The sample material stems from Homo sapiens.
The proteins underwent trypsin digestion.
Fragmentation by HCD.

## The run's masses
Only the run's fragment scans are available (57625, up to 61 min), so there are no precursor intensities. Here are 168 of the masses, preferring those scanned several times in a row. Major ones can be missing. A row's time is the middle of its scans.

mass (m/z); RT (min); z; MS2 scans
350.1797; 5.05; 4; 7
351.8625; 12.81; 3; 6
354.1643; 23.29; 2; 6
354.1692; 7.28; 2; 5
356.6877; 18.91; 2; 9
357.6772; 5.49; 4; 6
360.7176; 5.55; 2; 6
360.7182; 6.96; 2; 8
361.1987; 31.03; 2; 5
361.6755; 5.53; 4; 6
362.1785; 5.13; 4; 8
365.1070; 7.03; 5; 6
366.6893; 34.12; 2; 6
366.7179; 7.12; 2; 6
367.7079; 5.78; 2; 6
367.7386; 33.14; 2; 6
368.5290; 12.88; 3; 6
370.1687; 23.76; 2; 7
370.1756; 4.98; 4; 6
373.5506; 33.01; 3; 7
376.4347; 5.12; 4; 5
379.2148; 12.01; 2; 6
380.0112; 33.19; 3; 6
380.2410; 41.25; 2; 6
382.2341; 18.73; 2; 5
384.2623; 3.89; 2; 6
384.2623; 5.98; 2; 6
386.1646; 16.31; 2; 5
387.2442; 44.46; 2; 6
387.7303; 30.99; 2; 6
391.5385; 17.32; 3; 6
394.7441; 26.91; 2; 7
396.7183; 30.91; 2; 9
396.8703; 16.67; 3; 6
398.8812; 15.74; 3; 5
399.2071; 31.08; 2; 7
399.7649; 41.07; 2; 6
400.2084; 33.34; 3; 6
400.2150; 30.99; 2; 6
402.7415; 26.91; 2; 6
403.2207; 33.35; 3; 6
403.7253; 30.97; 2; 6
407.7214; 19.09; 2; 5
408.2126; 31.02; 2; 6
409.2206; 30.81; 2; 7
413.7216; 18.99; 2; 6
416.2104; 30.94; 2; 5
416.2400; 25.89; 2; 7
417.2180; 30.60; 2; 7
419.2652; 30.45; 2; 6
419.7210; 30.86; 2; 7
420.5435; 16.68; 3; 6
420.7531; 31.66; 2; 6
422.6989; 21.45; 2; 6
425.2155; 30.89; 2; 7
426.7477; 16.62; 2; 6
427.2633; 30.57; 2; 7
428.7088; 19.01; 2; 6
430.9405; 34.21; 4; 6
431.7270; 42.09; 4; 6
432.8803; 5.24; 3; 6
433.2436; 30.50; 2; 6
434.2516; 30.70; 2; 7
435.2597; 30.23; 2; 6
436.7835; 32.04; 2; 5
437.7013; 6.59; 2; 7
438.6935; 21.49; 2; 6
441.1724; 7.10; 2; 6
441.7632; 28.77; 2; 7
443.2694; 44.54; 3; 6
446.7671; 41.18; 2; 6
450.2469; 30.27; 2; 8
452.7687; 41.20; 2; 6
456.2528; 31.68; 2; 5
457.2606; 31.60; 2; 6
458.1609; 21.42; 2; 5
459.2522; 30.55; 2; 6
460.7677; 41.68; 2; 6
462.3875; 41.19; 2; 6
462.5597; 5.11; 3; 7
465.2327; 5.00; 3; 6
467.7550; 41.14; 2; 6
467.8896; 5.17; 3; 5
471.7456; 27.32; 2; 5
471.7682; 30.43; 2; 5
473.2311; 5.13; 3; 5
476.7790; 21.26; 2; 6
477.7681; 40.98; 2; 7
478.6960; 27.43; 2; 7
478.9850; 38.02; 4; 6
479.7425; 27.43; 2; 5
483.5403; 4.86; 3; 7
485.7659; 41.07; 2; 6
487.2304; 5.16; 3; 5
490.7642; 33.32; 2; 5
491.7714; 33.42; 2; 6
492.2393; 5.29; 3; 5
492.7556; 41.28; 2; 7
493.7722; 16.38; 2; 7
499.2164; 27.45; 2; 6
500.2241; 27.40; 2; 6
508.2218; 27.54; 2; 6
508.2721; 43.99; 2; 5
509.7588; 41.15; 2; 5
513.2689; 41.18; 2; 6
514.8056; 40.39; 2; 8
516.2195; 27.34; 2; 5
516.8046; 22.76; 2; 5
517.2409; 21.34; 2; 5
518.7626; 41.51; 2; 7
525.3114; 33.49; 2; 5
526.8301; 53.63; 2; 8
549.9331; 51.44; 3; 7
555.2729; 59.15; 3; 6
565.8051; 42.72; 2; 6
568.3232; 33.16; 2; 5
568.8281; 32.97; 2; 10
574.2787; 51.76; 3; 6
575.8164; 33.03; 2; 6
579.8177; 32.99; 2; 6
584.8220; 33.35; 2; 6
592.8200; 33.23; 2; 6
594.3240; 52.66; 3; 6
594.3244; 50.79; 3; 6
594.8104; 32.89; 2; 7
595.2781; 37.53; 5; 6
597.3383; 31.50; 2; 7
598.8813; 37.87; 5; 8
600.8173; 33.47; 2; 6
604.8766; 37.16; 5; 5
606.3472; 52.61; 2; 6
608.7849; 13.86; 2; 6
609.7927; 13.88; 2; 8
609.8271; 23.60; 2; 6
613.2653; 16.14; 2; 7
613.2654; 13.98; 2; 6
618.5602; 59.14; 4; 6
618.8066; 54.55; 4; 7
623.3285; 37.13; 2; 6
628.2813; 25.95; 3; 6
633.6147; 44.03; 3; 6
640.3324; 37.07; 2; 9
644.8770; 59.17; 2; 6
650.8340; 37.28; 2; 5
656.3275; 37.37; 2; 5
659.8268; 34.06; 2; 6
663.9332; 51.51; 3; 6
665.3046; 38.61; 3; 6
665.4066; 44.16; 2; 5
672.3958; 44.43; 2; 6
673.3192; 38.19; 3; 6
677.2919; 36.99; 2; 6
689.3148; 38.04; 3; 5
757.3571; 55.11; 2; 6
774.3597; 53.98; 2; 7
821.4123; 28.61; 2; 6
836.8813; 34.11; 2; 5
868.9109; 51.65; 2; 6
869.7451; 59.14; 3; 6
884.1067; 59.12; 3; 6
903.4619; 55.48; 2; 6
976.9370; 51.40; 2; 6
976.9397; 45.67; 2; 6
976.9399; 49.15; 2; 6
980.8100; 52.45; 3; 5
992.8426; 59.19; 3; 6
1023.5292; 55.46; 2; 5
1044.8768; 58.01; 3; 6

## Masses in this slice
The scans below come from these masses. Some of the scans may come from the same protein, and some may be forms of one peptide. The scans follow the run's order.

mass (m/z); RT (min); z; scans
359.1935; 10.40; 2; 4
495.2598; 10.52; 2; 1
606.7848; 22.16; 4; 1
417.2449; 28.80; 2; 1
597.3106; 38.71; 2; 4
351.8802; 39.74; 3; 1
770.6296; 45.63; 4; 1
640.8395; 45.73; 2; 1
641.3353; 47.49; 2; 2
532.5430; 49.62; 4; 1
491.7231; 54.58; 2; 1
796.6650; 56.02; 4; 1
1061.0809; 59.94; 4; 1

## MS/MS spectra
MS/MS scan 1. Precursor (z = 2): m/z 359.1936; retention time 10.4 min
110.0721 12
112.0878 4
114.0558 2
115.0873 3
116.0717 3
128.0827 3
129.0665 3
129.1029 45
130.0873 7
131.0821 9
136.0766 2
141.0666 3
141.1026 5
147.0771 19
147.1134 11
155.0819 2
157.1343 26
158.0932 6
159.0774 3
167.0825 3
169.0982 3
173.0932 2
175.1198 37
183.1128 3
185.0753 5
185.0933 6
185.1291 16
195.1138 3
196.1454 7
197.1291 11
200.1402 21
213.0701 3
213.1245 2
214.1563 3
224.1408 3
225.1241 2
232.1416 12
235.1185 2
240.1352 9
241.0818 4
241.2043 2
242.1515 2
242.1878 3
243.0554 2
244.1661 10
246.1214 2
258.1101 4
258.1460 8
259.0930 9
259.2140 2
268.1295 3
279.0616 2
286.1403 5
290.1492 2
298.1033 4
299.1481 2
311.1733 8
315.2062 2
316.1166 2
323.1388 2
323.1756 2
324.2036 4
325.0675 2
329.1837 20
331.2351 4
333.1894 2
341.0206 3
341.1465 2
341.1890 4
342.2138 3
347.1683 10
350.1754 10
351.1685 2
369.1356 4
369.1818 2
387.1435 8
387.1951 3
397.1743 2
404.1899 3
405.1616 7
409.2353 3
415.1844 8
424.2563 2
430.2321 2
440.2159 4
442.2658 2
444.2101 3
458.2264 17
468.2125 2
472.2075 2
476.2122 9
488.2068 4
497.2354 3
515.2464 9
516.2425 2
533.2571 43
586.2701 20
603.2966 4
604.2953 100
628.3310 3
What each peak is: 147.0771 is y2+ +GA; 405.1616 is y4+ +EE; 533.2571 is y5+ +K; 604.2953 is y6+ +A; 185.1291 is b2+ +IA; 442.2658 is b4+ +KE; 628.3310 is b6+ +EG; 129.0665 is y2-H2O+; 258.1101 is y3-H2O+; 515.2464 is y5-H2O+; 424.2563 is b4-H2O+; 213.1245 is b4-NH3++; 157.1343 is a2+; 298.1033 is internal EEG-H2O; 311.1733 is internal AKE-H2O; 316.1166 is internal EEG; 329.1837 is internal AKE; 444.2101 is internal KEEG; 458.2264 is internal AKEE
Interpretation: IAKEEGA
ID confidence: 0.99
Alternative assignments: none in contention

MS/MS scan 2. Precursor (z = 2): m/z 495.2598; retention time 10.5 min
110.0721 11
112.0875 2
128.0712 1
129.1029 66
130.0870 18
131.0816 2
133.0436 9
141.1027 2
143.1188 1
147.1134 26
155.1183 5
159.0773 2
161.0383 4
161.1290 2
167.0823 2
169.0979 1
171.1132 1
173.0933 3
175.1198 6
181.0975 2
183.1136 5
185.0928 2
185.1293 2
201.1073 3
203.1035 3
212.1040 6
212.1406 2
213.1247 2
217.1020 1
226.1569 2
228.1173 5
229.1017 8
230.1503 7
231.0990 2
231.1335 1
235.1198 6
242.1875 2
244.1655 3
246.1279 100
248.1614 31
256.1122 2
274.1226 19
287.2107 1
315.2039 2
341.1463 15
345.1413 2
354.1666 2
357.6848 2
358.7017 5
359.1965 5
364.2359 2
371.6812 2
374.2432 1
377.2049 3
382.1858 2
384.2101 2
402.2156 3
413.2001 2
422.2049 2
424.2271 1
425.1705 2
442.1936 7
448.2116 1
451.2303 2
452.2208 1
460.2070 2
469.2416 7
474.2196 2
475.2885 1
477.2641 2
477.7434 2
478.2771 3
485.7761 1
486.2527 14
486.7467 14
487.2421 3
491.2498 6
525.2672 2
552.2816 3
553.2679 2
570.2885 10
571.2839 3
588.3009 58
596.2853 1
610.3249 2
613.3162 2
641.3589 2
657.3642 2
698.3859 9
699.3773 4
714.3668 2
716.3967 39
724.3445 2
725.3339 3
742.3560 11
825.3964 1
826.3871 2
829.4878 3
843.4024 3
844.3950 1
What each peak is: 147.1134 is y1+ +K; 248.1614 is y2+ +T; 377.2049 is y3+ +E; 491.2498 is y4+ +N; 246.1279 is y4++; 588.3009 is y5+ +P; 716.3967 is y6+ +K; 358.7017 is y6++; 829.4878 is y7+ +I; 274.1226 is b2+ +C[Carbamidomethyl]I; 402.2156 is b3+ +K; 613.3162 is b5+ +PN; 742.3560 is b6+ +E; 371.6812 is b6++; 843.4024 is b7+ +T; 422.2049 is b7++; 129.1029 is y1-H2O+; 130.0870 is y1-NH3+; 230.1503 is y2-H2O+; 231.1335 is y2-NH3+; 359.1965 is y3-H2O+; 474.2196 is y4-NH3+; 570.2885 is y5-H2O+; 698.3859 is y6-H2O+; 699.3773 is y6-NH3+; 256.1122 is b2-H2O+; 384.2101 is b3-H2O+; 596.2853 is b5-NH3+; 724.3445 is b6-H2O+; 725.3339 is b6-NH3+; 825.3964 is b7-H2O+; 826.3871 is b7-NH3+; 413.2001 is b7-H2O++; 133.0436 is a1+; 714.3668 is a6+; 486.2527 is precursor-H2O++; 486.7467 is precursor-NH3++; 203.1035 is internal ET-CO; 212.1040 is internal PN; 226.1569 is internal KP; 231.0990 is internal ET; 242.1875 is internal IK; 341.1463 is internal PNE; 345.1413 is internal NET; 442.1936 is internal PNET; 469.2416 is internal KPNE
Interpretation: C[Carbamidomethyl]IKPNETK
ID confidence: 0.99
Alternative assignments: none in contention

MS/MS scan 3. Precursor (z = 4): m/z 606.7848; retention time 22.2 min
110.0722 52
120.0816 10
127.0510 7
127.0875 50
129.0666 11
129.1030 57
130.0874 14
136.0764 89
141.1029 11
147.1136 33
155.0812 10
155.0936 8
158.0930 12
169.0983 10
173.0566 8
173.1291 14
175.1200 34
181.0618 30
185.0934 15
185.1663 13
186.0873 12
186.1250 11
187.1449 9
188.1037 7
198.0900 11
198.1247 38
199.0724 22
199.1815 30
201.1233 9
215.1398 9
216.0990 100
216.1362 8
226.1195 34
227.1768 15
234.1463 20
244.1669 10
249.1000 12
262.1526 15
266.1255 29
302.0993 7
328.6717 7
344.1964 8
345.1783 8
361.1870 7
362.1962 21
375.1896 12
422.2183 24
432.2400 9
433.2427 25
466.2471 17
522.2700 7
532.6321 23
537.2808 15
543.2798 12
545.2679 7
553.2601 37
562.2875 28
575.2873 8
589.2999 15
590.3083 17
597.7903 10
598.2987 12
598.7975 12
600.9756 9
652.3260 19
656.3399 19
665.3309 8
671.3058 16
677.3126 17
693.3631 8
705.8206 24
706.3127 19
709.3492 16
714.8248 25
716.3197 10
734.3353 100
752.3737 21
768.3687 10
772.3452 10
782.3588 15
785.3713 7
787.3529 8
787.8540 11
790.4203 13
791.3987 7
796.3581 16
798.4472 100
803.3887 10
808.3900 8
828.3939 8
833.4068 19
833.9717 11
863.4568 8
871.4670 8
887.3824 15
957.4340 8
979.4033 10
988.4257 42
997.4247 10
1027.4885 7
What each peak is: 147.1136 is y1+ +K; 234.1463 is y2+ +S; 433.2427 is y4+ +AQ; 562.2875 is y5+ +E; 677.3126 is y6+ +D; 734.3353 is y7+ +G; 833.4068 is y8+ +V; 266.1255 is b2+ +HQ; 422.2183 is b4+ +GV; 553.2601 is b5+ +M; 652.3260 is b6+ +V; 709.3492 is b7+ +G; 671.3058 is b12++; 714.8248 is b13++ +S; 796.3581 is b14++ +Y; 129.1030 is y1-H2O+; 130.0874 is y1-NH3+; 216.1362 is y2-H2O+; 344.1964 is y3-H2O+; 345.1783 is y3-NH3+; 716.3197 is y7-H2O+; 249.1000 is b2-NH3+; 705.8206 is b13-H2O++; 706.3127 is b13-NH3++; 787.3529 is b14-H2O++; 302.0993 is internal GDE; 110.0722 is imm H; 136.0764 is imm Y; 787.8540 is b14-H2O++ M+1
Interpretation: HQGVMVGM[Oxidation]GQK[Carbamidomethyl]DSYVGDEAQSK
ID confidence: 0.65
Alternative assignments: HQGVMVGM[Oxidation]GQKD[Carbamidomethyl]SYVGDEAQSK (0.05)
Positional isomers that this scan does not fully resolve.

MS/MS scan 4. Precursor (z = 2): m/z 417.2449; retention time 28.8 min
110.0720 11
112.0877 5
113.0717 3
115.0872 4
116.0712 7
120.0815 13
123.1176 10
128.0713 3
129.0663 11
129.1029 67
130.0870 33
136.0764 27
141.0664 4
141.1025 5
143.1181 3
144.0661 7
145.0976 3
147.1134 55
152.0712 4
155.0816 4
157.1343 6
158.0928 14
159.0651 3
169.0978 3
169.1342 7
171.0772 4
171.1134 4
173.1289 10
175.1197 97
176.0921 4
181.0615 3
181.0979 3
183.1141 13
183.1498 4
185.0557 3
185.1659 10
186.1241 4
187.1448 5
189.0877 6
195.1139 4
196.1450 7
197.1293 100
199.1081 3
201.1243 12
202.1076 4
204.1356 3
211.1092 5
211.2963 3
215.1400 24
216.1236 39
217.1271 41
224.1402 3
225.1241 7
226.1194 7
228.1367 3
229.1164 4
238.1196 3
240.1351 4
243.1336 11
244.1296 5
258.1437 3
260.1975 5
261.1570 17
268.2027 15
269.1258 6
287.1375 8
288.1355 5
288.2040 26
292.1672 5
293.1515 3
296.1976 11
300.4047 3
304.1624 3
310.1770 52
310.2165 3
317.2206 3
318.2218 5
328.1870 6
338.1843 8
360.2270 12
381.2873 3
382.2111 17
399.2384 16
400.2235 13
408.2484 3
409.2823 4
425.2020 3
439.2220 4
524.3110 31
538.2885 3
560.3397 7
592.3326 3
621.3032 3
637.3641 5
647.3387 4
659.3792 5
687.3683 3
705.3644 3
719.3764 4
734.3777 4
What each peak is: 147.1134 is y1+ +K; 310.1770 is y2+ +Y; 425.2020 is y3+ +D; 310.2165 is b3+ +LPV; 409.2823 is b4+ +V; 524.3110 is b5+ +D; 687.3683 is b6+ +Y; 129.1029 is y1-H2O+; 130.0870 is y1-NH3+; 292.1672 is y2-H2O+; 293.1515 is y2-NH3+; 183.1498 is a2+; 381.2873 is a4+; 659.3792 is a6+; 136.0764 is imm Y
Interpretation: LPVVDYK
ID confidence: 0.85
Alternative assignments: none in contention

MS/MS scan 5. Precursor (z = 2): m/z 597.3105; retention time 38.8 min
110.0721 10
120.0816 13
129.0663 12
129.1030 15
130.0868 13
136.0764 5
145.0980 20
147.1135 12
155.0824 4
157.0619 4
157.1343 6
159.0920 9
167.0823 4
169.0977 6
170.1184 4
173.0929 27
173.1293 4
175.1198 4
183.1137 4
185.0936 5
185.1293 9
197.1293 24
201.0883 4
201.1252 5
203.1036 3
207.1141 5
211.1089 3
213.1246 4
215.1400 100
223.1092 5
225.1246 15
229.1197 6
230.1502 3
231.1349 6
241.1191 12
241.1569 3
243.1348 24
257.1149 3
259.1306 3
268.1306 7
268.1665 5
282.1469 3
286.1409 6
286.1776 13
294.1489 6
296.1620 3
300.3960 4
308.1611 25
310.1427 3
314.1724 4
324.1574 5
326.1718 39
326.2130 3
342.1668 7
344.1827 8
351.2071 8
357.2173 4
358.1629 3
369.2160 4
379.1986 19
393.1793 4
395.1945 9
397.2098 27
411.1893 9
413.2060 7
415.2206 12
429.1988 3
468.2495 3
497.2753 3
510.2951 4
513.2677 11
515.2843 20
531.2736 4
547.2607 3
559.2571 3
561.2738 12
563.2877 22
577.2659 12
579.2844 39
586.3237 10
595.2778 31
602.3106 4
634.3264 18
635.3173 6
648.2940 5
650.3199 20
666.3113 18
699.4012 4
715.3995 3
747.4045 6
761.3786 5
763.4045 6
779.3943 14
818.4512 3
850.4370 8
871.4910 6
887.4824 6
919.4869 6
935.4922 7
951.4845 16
What each peak is: 147.1135 is y1+ +K; 294.1489 is y2+ +M[Oxidation]; 395.1945 is y3+ +T; 595.2778 is y5+ +P[Oxidation]S; 666.3113 is y6+ +A; 779.3943 is y7+ +L; 850.4370 is y8+ +A; 951.4845 is y9+ +T; 243.1348 is b2+ +EI; 344.1827 is b3+ +T; 415.2206 is b4+ +A; 129.1030 is y1-H2O+; 130.0868 is y1-NH3+; 230.1502 is y2-CH4SO+; 577.2659 is y5-H2O+; 715.3995 is y7-CH4SO+; 887.4824 is y9-CH4SO+; 225.1246 is b2-H2O+; 326.1718 is b3-H2O+; 397.2098 is b4-H2O+; 510.2951 is b5-H2O+; 215.1400 is a2+; 268.1665 is internal ITA-H2O; 286.1776 is internal ITA; 357.2173 is internal TALA; 369.2160 is internal ALAP[Oxidation]
Interpretation: EITALAP[Oxidation]STM[Oxidation]K
ID confidence: 0.70
Alternative assignments: none in contention

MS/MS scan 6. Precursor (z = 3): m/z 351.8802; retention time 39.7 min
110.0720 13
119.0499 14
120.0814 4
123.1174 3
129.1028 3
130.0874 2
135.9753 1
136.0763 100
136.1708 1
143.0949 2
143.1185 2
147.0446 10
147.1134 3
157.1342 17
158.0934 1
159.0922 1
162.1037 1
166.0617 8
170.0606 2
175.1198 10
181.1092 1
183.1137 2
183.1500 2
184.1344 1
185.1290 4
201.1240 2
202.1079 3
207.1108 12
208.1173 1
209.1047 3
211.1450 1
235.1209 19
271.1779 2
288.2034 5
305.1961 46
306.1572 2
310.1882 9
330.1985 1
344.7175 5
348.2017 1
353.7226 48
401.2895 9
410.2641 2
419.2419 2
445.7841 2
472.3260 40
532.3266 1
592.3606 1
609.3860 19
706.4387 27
What each peak is: 175.1198 is y1+ +R; 288.2034 is y2+ +L; 401.2895 is y3+ +I; 472.3260 is y4+ +A; 609.3860 is y5+ +H; 305.1961 is y5++; 706.4387 is y6+ +P; 353.7226 is y6++; 410.2641 is y7++ +L; 445.7841 is y8++ +A; 158.0934 is y1-NH3+; 271.1779 is y2-NH3+; 592.3606 is y5-NH3+; 207.1108 is a2+; 157.1342 is internal AL-CO; 181.1092 is internal HA-CO; 183.1500 is internal LP-CO; 185.1290 is internal AL; 209.1047 is internal HA; 211.1450 is internal LP; 235.1209 is internal PH; 306.1572 is internal PHA; 348.2017 is internal LPH; 419.2419 is internal ALPH; 532.3266 is internal PHAIL; 110.0720 is imm H; 136.0763 is imm Y
Interpretation: YALPHAILR
ID confidence: 0.99
Alternative assignments: none in contention

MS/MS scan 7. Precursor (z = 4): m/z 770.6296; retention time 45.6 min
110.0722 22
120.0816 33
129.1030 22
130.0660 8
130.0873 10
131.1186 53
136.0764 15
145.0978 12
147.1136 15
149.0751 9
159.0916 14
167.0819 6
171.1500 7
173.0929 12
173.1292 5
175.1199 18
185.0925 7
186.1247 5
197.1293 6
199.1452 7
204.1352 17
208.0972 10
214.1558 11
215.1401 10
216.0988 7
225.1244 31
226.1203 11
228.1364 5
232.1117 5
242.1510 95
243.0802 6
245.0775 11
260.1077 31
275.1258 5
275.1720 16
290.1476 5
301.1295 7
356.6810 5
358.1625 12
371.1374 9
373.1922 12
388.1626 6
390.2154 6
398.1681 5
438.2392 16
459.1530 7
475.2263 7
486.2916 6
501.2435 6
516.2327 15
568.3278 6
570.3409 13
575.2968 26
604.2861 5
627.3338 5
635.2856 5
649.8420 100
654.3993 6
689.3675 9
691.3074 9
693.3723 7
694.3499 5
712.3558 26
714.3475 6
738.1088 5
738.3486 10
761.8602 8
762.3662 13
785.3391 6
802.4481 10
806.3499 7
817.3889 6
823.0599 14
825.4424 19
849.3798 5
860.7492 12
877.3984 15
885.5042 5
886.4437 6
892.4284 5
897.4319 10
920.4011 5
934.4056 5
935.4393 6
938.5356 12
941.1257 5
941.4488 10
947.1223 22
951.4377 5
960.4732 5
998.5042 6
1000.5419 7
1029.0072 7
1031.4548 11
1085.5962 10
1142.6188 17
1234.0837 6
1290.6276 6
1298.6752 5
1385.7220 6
What each peak is: 147.1136 is y1+ +K; 204.1352 is y2+ +G; 275.1720 is y3+ +A; 438.2392 is y4+ +Y; 575.2968 is y5+ +H; 712.3558 is y6+ +H; 356.6810 is y6++; 825.4424 is y7+ +I; 938.5356 is y8+ +I; 1085.5962 is y9+ +F; 1142.6188 is y10+ +G; 886.4437 is y15++; 242.1510 is b2+ +LQ; 373.1922 is b3+ +M; 129.1030 is y1-H2O+; 130.0873 is y1-NH3+; 186.1247 is y2-H2O+; 627.3338 is y11-NH3++; 225.1244 is b2-NH3+; 214.1558 is a2+; 388.1626 is internal NSW; 110.0722 is imm H; 120.0816 is imm F; 136.0764 is imm Y; 159.0916 is imm W
Interpretation: LQMQIGSHEHFNSWNQGFIIHHYAGK
ID confidence: 0.99
Alternative assignments: none in contention

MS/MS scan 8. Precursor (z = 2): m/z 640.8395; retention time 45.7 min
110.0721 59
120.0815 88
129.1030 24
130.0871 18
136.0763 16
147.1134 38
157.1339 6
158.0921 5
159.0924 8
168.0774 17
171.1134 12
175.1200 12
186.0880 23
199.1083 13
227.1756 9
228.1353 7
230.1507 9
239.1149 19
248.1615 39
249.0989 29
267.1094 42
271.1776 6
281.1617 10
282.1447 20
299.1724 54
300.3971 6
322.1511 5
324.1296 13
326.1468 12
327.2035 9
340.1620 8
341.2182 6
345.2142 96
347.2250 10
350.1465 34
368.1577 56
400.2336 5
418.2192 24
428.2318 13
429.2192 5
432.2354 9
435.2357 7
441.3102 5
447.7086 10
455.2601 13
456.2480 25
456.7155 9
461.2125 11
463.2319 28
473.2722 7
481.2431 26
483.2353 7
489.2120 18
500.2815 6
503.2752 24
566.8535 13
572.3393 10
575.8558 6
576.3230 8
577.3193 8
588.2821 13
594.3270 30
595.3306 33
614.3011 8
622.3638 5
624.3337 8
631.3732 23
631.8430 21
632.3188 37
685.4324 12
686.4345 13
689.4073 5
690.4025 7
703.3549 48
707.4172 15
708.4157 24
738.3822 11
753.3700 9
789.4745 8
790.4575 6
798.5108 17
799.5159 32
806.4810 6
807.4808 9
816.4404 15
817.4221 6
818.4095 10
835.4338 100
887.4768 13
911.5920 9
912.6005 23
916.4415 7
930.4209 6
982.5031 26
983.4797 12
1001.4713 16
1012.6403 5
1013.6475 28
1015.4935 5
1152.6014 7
What each peak is: 147.1134 is y1+ +K; 248.1615 is y2+ +T; 624.3337 is y5+ +NYV; 738.3822 is y6+ +N; 835.4338 is y7+ +P; 418.2192 is y7++; 982.5031 is y8+ +F; 1152.6014 is y10+ +GL; 186.0880 is b2+ +QG; 299.1724 is b3+ +L; 129.1030 is y1-H2O+; 130.0871 is y1-NH3+; 230.1507 is y2-H2O+; 817.4221 is y7-H2O+; 818.4095 is y7-NH3+; 168.0774 is b2-H2O+; 281.1617 is b3-H2O+; 282.1447 is b3-NH3+; 428.2318 is b4-H2O+; 429.2192 is b4-NH3+; 753.3700 is b7-H2O+; 916.4415 is b8-H2O+; 158.0921 is a2+; 271.1776 is a3+; 632.3188 is precursor-NH3++; 326.1468 is internal PNN; 489.2120 is internal PNNY; 588.2821 is internal PNNYV; 120.0815 is imm F; 136.0763 is imm Y
Interpretation: QGLFPNNYVTK
ID confidence: 0.99
Alternative assignments: none in contention

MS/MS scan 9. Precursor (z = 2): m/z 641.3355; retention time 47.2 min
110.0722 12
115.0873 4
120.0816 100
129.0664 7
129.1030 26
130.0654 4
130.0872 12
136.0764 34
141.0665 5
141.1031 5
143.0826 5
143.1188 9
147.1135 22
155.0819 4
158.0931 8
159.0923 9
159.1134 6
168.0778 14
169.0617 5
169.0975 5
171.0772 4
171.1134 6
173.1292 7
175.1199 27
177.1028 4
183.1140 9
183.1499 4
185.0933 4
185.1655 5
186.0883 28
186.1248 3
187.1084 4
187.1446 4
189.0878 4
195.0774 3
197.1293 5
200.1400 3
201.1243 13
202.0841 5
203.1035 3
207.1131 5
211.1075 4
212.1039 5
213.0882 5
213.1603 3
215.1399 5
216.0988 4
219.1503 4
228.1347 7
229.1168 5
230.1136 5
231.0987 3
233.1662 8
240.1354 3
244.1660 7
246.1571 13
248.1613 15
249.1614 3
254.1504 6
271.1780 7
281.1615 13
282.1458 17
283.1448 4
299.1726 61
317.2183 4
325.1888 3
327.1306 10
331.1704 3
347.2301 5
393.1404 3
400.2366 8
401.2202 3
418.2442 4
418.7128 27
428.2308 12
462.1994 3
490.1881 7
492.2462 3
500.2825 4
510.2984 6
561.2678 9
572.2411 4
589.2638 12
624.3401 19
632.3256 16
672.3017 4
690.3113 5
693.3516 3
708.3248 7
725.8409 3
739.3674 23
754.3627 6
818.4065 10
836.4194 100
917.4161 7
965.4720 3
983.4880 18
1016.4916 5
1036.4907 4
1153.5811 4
Against scan 8, this peptide measures about 0.99 Da heavier. Recurring here: scan 8's b2+, b3+, y1+, y2+ and y5+. Shifted by that mass, divided by the ion's charge: scan 8's y6+ to 739.3674, y7+ to 836.4194, y7++ to 418.7128, y8+ to 983.4880.
What each peak is: 147.1135 is y1+ +K; 248.1613 is y2+ +T; 347.2301 is y3+ +V; 510.2984 is y4+ +Y; 624.3401 is y5+ +N; 739.3674 is y6+ +N[Deamidated]; 836.4194 is y7+ +P; 418.7128 is y7++; 983.4880 is y8+ +F; 492.2462 is y8++; 186.0883 is b2+ +QG; 299.1726 is b3+ +L; 129.1030 is y1-H2O+; 130.0872 is y1-NH3+; 818.4065 is y7-H2O+; 965.4720 is y8-H2O+; 168.0778 is b2-H2O+; 169.0617 is b2-NH3+; 281.1615 is b3-H2O+; 282.1458 is b3-NH3+; 428.2308 is b4-H2O+; 754.3627 is b7-H2O+; 917.4161 is b8-H2O+; 1016.4916 is b9-H2O+; 158.0931 is a2+; 271.1780 is a3+; 632.3256 is precursor-H2O++; 143.1188 is internal GL-CO; 171.1134 is internal GL; 173.1292 is internal VT-CO; 183.1140 is internal VT-H2O; 185.0933 is internal PN[Deamidated]-CO; 201.1243 is internal VT; 213.0882 is internal PN[Deamidated]; 327.1306 is internal PN[Deamidated]N; 393.1404 is internal N[Deamidated]NY; 589.2638 is internal PN[Deamidated]NYV; 690.3113 is internal PN[Deamidated]NYVT; 120.0816 is imm F; 136.0764 is imm Y
Interpretation: QGLFPN[Deamidated]NYVTK
ID confidence: 0.90
Alternative assignments: none in contention

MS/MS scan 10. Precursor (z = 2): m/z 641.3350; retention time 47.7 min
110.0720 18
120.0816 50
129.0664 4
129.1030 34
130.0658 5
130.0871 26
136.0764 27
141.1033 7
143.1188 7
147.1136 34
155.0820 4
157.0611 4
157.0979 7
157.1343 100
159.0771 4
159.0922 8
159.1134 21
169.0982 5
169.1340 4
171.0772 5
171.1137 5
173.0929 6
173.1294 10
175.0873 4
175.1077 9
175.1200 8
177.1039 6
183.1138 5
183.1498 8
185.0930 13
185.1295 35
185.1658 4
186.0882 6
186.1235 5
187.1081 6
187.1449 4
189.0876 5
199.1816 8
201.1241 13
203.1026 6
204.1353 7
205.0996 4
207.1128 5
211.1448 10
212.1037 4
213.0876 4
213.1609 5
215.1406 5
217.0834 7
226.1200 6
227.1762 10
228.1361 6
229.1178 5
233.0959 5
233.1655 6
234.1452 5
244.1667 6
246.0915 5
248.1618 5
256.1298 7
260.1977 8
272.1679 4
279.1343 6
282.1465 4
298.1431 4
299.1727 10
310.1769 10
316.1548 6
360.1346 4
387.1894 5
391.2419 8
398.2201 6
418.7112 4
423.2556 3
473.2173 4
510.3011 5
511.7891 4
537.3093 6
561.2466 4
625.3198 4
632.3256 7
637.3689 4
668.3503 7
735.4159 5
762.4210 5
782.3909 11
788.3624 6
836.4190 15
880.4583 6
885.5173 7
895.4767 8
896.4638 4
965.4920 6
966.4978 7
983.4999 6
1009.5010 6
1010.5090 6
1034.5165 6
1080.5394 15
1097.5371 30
Same precursor as scan 9. A modification may sit on another residue here, which would move the fragments between the two sites. Recurring here: scan 9's b2+, b3+, y1+, y2+, y7+ and y7++.
What each peak is: 147.1136 is y1+ +K; 248.1618 is y2+ +T; 625.3198 is y5+ +N[Deamidated]YV; 836.4190 is y7+ +PN; 418.7112 is y7++; 186.0882 is b2+ +QG; 299.1727 is b3+ +L; 129.1030 is y1-H2O+; 130.0871 is y1-NH3+; 282.1465 is b3-NH3+; 632.3256 is precursor-H2O++; 120.0816 is imm F; 136.0764 is imm Y
Interpretation: QGLFPNN[Deamidated]YVTK
ID confidence: 0.75
Alternative assignments: QGLFPN[Deamidated]NYVTK (0.05)
Positional isomers that this scan does not fully resolve.

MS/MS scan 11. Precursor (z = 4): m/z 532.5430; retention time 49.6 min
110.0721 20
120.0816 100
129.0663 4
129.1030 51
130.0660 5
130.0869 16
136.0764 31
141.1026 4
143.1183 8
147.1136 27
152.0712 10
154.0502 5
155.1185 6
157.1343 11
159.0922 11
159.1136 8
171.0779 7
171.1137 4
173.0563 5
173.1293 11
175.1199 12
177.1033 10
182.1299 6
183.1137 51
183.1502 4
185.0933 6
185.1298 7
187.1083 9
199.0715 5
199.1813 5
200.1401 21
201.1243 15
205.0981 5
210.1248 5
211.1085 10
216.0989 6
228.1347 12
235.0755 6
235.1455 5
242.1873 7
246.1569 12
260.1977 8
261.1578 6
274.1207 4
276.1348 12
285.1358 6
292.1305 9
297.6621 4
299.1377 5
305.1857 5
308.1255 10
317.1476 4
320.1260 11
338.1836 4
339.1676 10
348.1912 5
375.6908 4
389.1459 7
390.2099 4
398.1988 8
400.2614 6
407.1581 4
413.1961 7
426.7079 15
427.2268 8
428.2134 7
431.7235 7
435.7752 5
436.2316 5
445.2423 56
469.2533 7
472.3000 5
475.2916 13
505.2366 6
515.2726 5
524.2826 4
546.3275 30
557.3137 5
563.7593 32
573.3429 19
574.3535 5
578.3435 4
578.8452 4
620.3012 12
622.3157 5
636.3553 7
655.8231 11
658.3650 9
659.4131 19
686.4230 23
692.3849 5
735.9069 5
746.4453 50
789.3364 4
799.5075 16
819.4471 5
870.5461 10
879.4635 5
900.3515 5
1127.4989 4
What each peak is: none made
Interpretation: unassigned

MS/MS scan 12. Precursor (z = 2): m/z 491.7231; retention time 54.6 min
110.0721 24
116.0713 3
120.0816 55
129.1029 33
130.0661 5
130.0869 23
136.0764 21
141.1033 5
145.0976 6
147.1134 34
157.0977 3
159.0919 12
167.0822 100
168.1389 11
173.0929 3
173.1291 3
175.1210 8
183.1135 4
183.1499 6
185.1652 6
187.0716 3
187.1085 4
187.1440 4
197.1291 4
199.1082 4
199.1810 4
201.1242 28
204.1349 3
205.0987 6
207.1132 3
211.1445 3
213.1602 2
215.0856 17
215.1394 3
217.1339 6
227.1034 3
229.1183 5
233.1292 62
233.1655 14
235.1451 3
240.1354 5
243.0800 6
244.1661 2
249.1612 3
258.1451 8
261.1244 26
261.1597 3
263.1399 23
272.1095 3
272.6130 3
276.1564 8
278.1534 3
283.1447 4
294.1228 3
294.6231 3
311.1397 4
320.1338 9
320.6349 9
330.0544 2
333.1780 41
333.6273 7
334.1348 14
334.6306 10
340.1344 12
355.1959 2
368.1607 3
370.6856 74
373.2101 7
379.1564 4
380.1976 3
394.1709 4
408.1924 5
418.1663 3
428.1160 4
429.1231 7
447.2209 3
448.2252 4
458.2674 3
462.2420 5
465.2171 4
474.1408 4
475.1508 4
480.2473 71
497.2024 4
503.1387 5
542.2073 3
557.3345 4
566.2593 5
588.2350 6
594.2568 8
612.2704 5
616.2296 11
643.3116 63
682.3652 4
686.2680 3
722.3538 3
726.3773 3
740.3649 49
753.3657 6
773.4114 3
What each peak is: 147.1134 is y1+ +K; 276.1564 is y2+ +E; 333.1780 is y3+ +G; 480.2473 is y4+ +F; 643.3116 is y5+ +Y; 740.3649 is y6+ +P; 370.6856 is y6++; 243.0800 is b2+ +[Gln->pyro-Glu]-QM; 340.1344 is b3+ +P; 129.1029 is y1-H2O+; 130.0869 is y1-NH3+; 258.1451 is y2-H2O+; 722.3538 is y6-H2O+; 215.0856 is a2+; 187.0716 is internal GE; 205.0987 is internal FG; 233.1292 is internal PY-CO; 261.1244 is internal PY; 283.1447 is internal YF-CO; 311.1397 is internal YF; 368.1607 is internal YFG; 408.1924 is internal PYF; 465.2171 is internal PYFG; 497.2024 is internal YFGE; 594.2568 is internal PYFGE; 120.0816 is imm F; 136.0764 is imm Y
Interpretation: [Gln->pyro-Glu]-QMPYFGEK
ID confidence: 0.99
Alternative assignments: none in contention

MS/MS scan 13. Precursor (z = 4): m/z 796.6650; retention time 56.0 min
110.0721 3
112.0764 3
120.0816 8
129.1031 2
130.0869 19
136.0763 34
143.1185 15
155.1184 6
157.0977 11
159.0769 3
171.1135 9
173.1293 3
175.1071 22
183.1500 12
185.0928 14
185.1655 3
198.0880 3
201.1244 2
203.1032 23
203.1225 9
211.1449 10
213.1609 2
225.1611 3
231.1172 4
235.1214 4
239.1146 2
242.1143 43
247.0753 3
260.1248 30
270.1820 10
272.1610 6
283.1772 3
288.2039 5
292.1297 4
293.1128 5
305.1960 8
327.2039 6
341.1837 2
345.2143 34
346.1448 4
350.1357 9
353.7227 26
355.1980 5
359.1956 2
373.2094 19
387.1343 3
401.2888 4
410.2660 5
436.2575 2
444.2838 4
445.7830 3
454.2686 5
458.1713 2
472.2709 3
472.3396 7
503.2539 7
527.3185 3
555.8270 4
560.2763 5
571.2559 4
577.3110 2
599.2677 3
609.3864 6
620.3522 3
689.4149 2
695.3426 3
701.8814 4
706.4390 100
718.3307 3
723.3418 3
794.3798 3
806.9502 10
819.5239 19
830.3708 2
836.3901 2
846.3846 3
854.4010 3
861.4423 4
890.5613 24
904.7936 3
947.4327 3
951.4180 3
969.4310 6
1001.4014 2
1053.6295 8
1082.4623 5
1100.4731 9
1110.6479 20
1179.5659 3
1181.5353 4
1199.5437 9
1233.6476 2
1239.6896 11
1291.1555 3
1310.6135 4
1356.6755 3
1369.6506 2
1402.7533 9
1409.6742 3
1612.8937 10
Compared with scan 6, this peptide measures about 2130.01 Da heavier. Recurring here: scan 6's y2+, y3+, y5+, y5++, y6+, y6++, y7++ and y8++.
What each peak is: 288.2039 is y2+ +LR; 401.2888 is y3+ +I; 609.3864 is y5+ +HA; 305.1960 is y5++; 706.4390 is y6+ +P; 353.7227 is y6++; 819.5239 is y7+ +L; 410.2660 is y7++; 890.5613 is y8+ +A; 445.7830 is y8++; 1053.6295 is y9+ +Y; 527.3185 is y9++; 1110.6479 is y10+ +G; 555.8270 is y10++; 1239.6896 is y11+ +E; 620.3522 is y11++; 1402.7533 is y12+ +Y; 701.8814 is y12++; 1612.8937 is y14+ +PI; 806.9502 is y14++; 1233.6476 is y23++; 1291.1555 is y24++ +D; 904.7936 is y25+++ +M; 203.1032 is b2+ +TT; 260.1248 is b3+ +G; 373.2094 is b4+ +I; 689.4149 is y6-NH3+; 185.0928 is b2-H2O+; 242.1143 is b3-H2O+; 355.1980 is b4-H2O+; 454.2686 is b5-H2O+; 175.1071 is a2+; 345.2143 is a4+; 129.1031 is internal GV-CO; 143.1185 is internal GI-CO; 157.0977 is internal GV; 159.0769 is internal TG; 171.1135 is internal GI; 173.1293 is internal VT-CO; 183.1500 is internal PI-CO; 185.1655 is internal IV-CO; 201.1244 is internal VT; 203.1225 is internal VM-CO; 211.1449 is internal PI; 213.1609 is internal IV; 231.1172 is internal VM; 235.1214 is internal PH; 239.1146 is internal TH; 247.0753 is internal MD; 270.1820 is internal GIV; 272.1610 is internal TGI; 292.1297 is internal GYA; 293.1128 is internal YE; 346.1448 is internal VMD; 350.1357 is internal YEG; 503.2539 is internal PIYE; 560.2763 is internal PIYEG; 723.3418 is internal PIYEGY; 110.0721 is imm H; 136.0763 is imm Y
Interpretation: TTGIVMDSGDGVTHTVPIYEGYALPHAILR
ID confidence: 0.99
Alternative assignments: none in contention

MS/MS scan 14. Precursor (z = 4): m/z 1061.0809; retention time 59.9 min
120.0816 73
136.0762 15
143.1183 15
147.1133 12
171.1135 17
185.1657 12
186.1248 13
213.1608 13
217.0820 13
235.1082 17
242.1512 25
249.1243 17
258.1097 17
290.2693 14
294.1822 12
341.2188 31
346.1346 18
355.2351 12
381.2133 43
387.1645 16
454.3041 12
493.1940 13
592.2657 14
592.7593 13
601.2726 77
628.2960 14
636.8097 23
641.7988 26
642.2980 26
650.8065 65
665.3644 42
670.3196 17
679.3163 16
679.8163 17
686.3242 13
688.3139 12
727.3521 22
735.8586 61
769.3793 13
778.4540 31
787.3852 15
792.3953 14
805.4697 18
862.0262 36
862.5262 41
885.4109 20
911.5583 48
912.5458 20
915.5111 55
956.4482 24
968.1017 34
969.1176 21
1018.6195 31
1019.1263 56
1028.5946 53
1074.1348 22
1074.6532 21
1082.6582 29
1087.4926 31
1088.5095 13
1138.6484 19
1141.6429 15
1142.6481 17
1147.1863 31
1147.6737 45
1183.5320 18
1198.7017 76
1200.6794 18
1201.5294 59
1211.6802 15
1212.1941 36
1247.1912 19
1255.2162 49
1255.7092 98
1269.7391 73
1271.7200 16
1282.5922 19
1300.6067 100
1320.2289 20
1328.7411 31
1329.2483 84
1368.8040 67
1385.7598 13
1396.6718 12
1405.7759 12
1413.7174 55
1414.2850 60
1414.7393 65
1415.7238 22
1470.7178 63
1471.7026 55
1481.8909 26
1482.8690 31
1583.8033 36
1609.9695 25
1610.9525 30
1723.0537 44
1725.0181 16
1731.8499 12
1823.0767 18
What each peak is: 147.1133 is y1+ +K; 294.1822 is y2+ +F; 381.2133 is y3+ +S; 665.3644 is y6+ +GNI; 778.4540 is y7+ +L; 915.5111 is y8+ +H; 1028.5946 is y9+ +L; 1198.7017 is y11+ +GI; 1269.7391 is y12+ +A; 1368.8040 is y13+ +V; 1481.8909 is y14+ +I; 1609.9695 is y15+ +Q; 805.4697 is y15++; 1723.0537 is y16+ +L; 862.0262 is y16++; 911.5583 is y17++ +V; 968.1017 is y18++ +L; 1018.6195 is y19++ +T; 1082.6582 is y20++ +Q; 1147.1863 is y21++ +E; 1211.6802 is y22++ +E; 1247.1912 is y23++ +A; 1405.7759 is y26++ +GIF; 885.4109 is b7+; 956.4482 is b8+ +A; 1074.1348 is y20-NH3++; 1138.6484 is y21-NH3++; 387.1645 is b3-H2O+; 249.1243 is a2+; 242.1512 is internal AGI; 341.2188 is internal VLQ; 355.2351 is internal LQI; 454.3041 is internal LVLQ; 120.0816 is imm F; 862.5262 is y16++ M+1; 1019.1263 is y19++ M+1
Interpretation: EFQETLHAM[Oxidation]NVIGIFAEEQTLVLQIVAGILHLGNISFK isolated at M+2
ID confidence: 0.90
Alternative assignments: EFQETLHAM[Oxidation]N[Deamidated]VIGIFAEEQTLVLQIVAGILHLGNISFK isolated at M+1 (0.05)
The extra dalton could be deamidation or an isotope peak.

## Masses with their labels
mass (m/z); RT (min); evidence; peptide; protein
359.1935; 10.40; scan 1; IAKEEGA; RPL3
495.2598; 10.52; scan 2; C[Carbamidomethyl]IKPNETK; MYO1E (or a close relative)
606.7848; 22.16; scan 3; HQGVMVGM[Oxidation]GQK[Carbamidomethyl]DSYVGDEAQSK (uncertain); ACTG1 (or a close relative), if the peptide is right
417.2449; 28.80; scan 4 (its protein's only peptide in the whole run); LPVVDYK; CELA3A (rests on one peptide)
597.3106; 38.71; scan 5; EITALAP[Oxidation]STM[Oxidation]K (uncertain); ACTG1 (or a close relative), if the peptide is right
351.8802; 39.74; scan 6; YALPHAILR; ACTG1 (or a close relative)
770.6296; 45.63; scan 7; LQMQIGSHEHFNSWNQGFIIHHYAGK; MYO1E
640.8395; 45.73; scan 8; QGLFPNNYVTK; MYO1E
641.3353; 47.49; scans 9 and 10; QGLFPN[Deamidated]NYVTK; MYO1E
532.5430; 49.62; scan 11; unknown; -
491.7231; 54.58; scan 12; [Gln->pyro-Glu]-QMPYFGEK; MYO1E
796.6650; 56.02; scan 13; TTGIVMDSGDGVTHTVPIYEGYALPHAILR; ACTG1 (or a close relative)
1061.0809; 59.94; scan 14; EFQETLHAM[Oxidation]NVIGIFAEEQTLVLQIVAGILHLGNISFK isolated at M+2; MYO1E

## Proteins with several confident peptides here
- Scans 2, 7, 8, 9, 12 and 14: 5 peptides of Unconventional myosin-Ie (MYO1E, Q12965). These scans cover residues 64-71, 254-291, 485-510, 586-593 and 1097-1107 of its 1108 residues. 1 of the peptides could also come from a close relative. Scan 10 may belong here too.
- Scans 6 and 13: 2 peptides of Actin, cytoplasmic 2 (ACTG1, P63261). These scans cover residues 148-177 of its 375 residues. Each could also come from a close relative. Scans 3 and 5 may belong here too.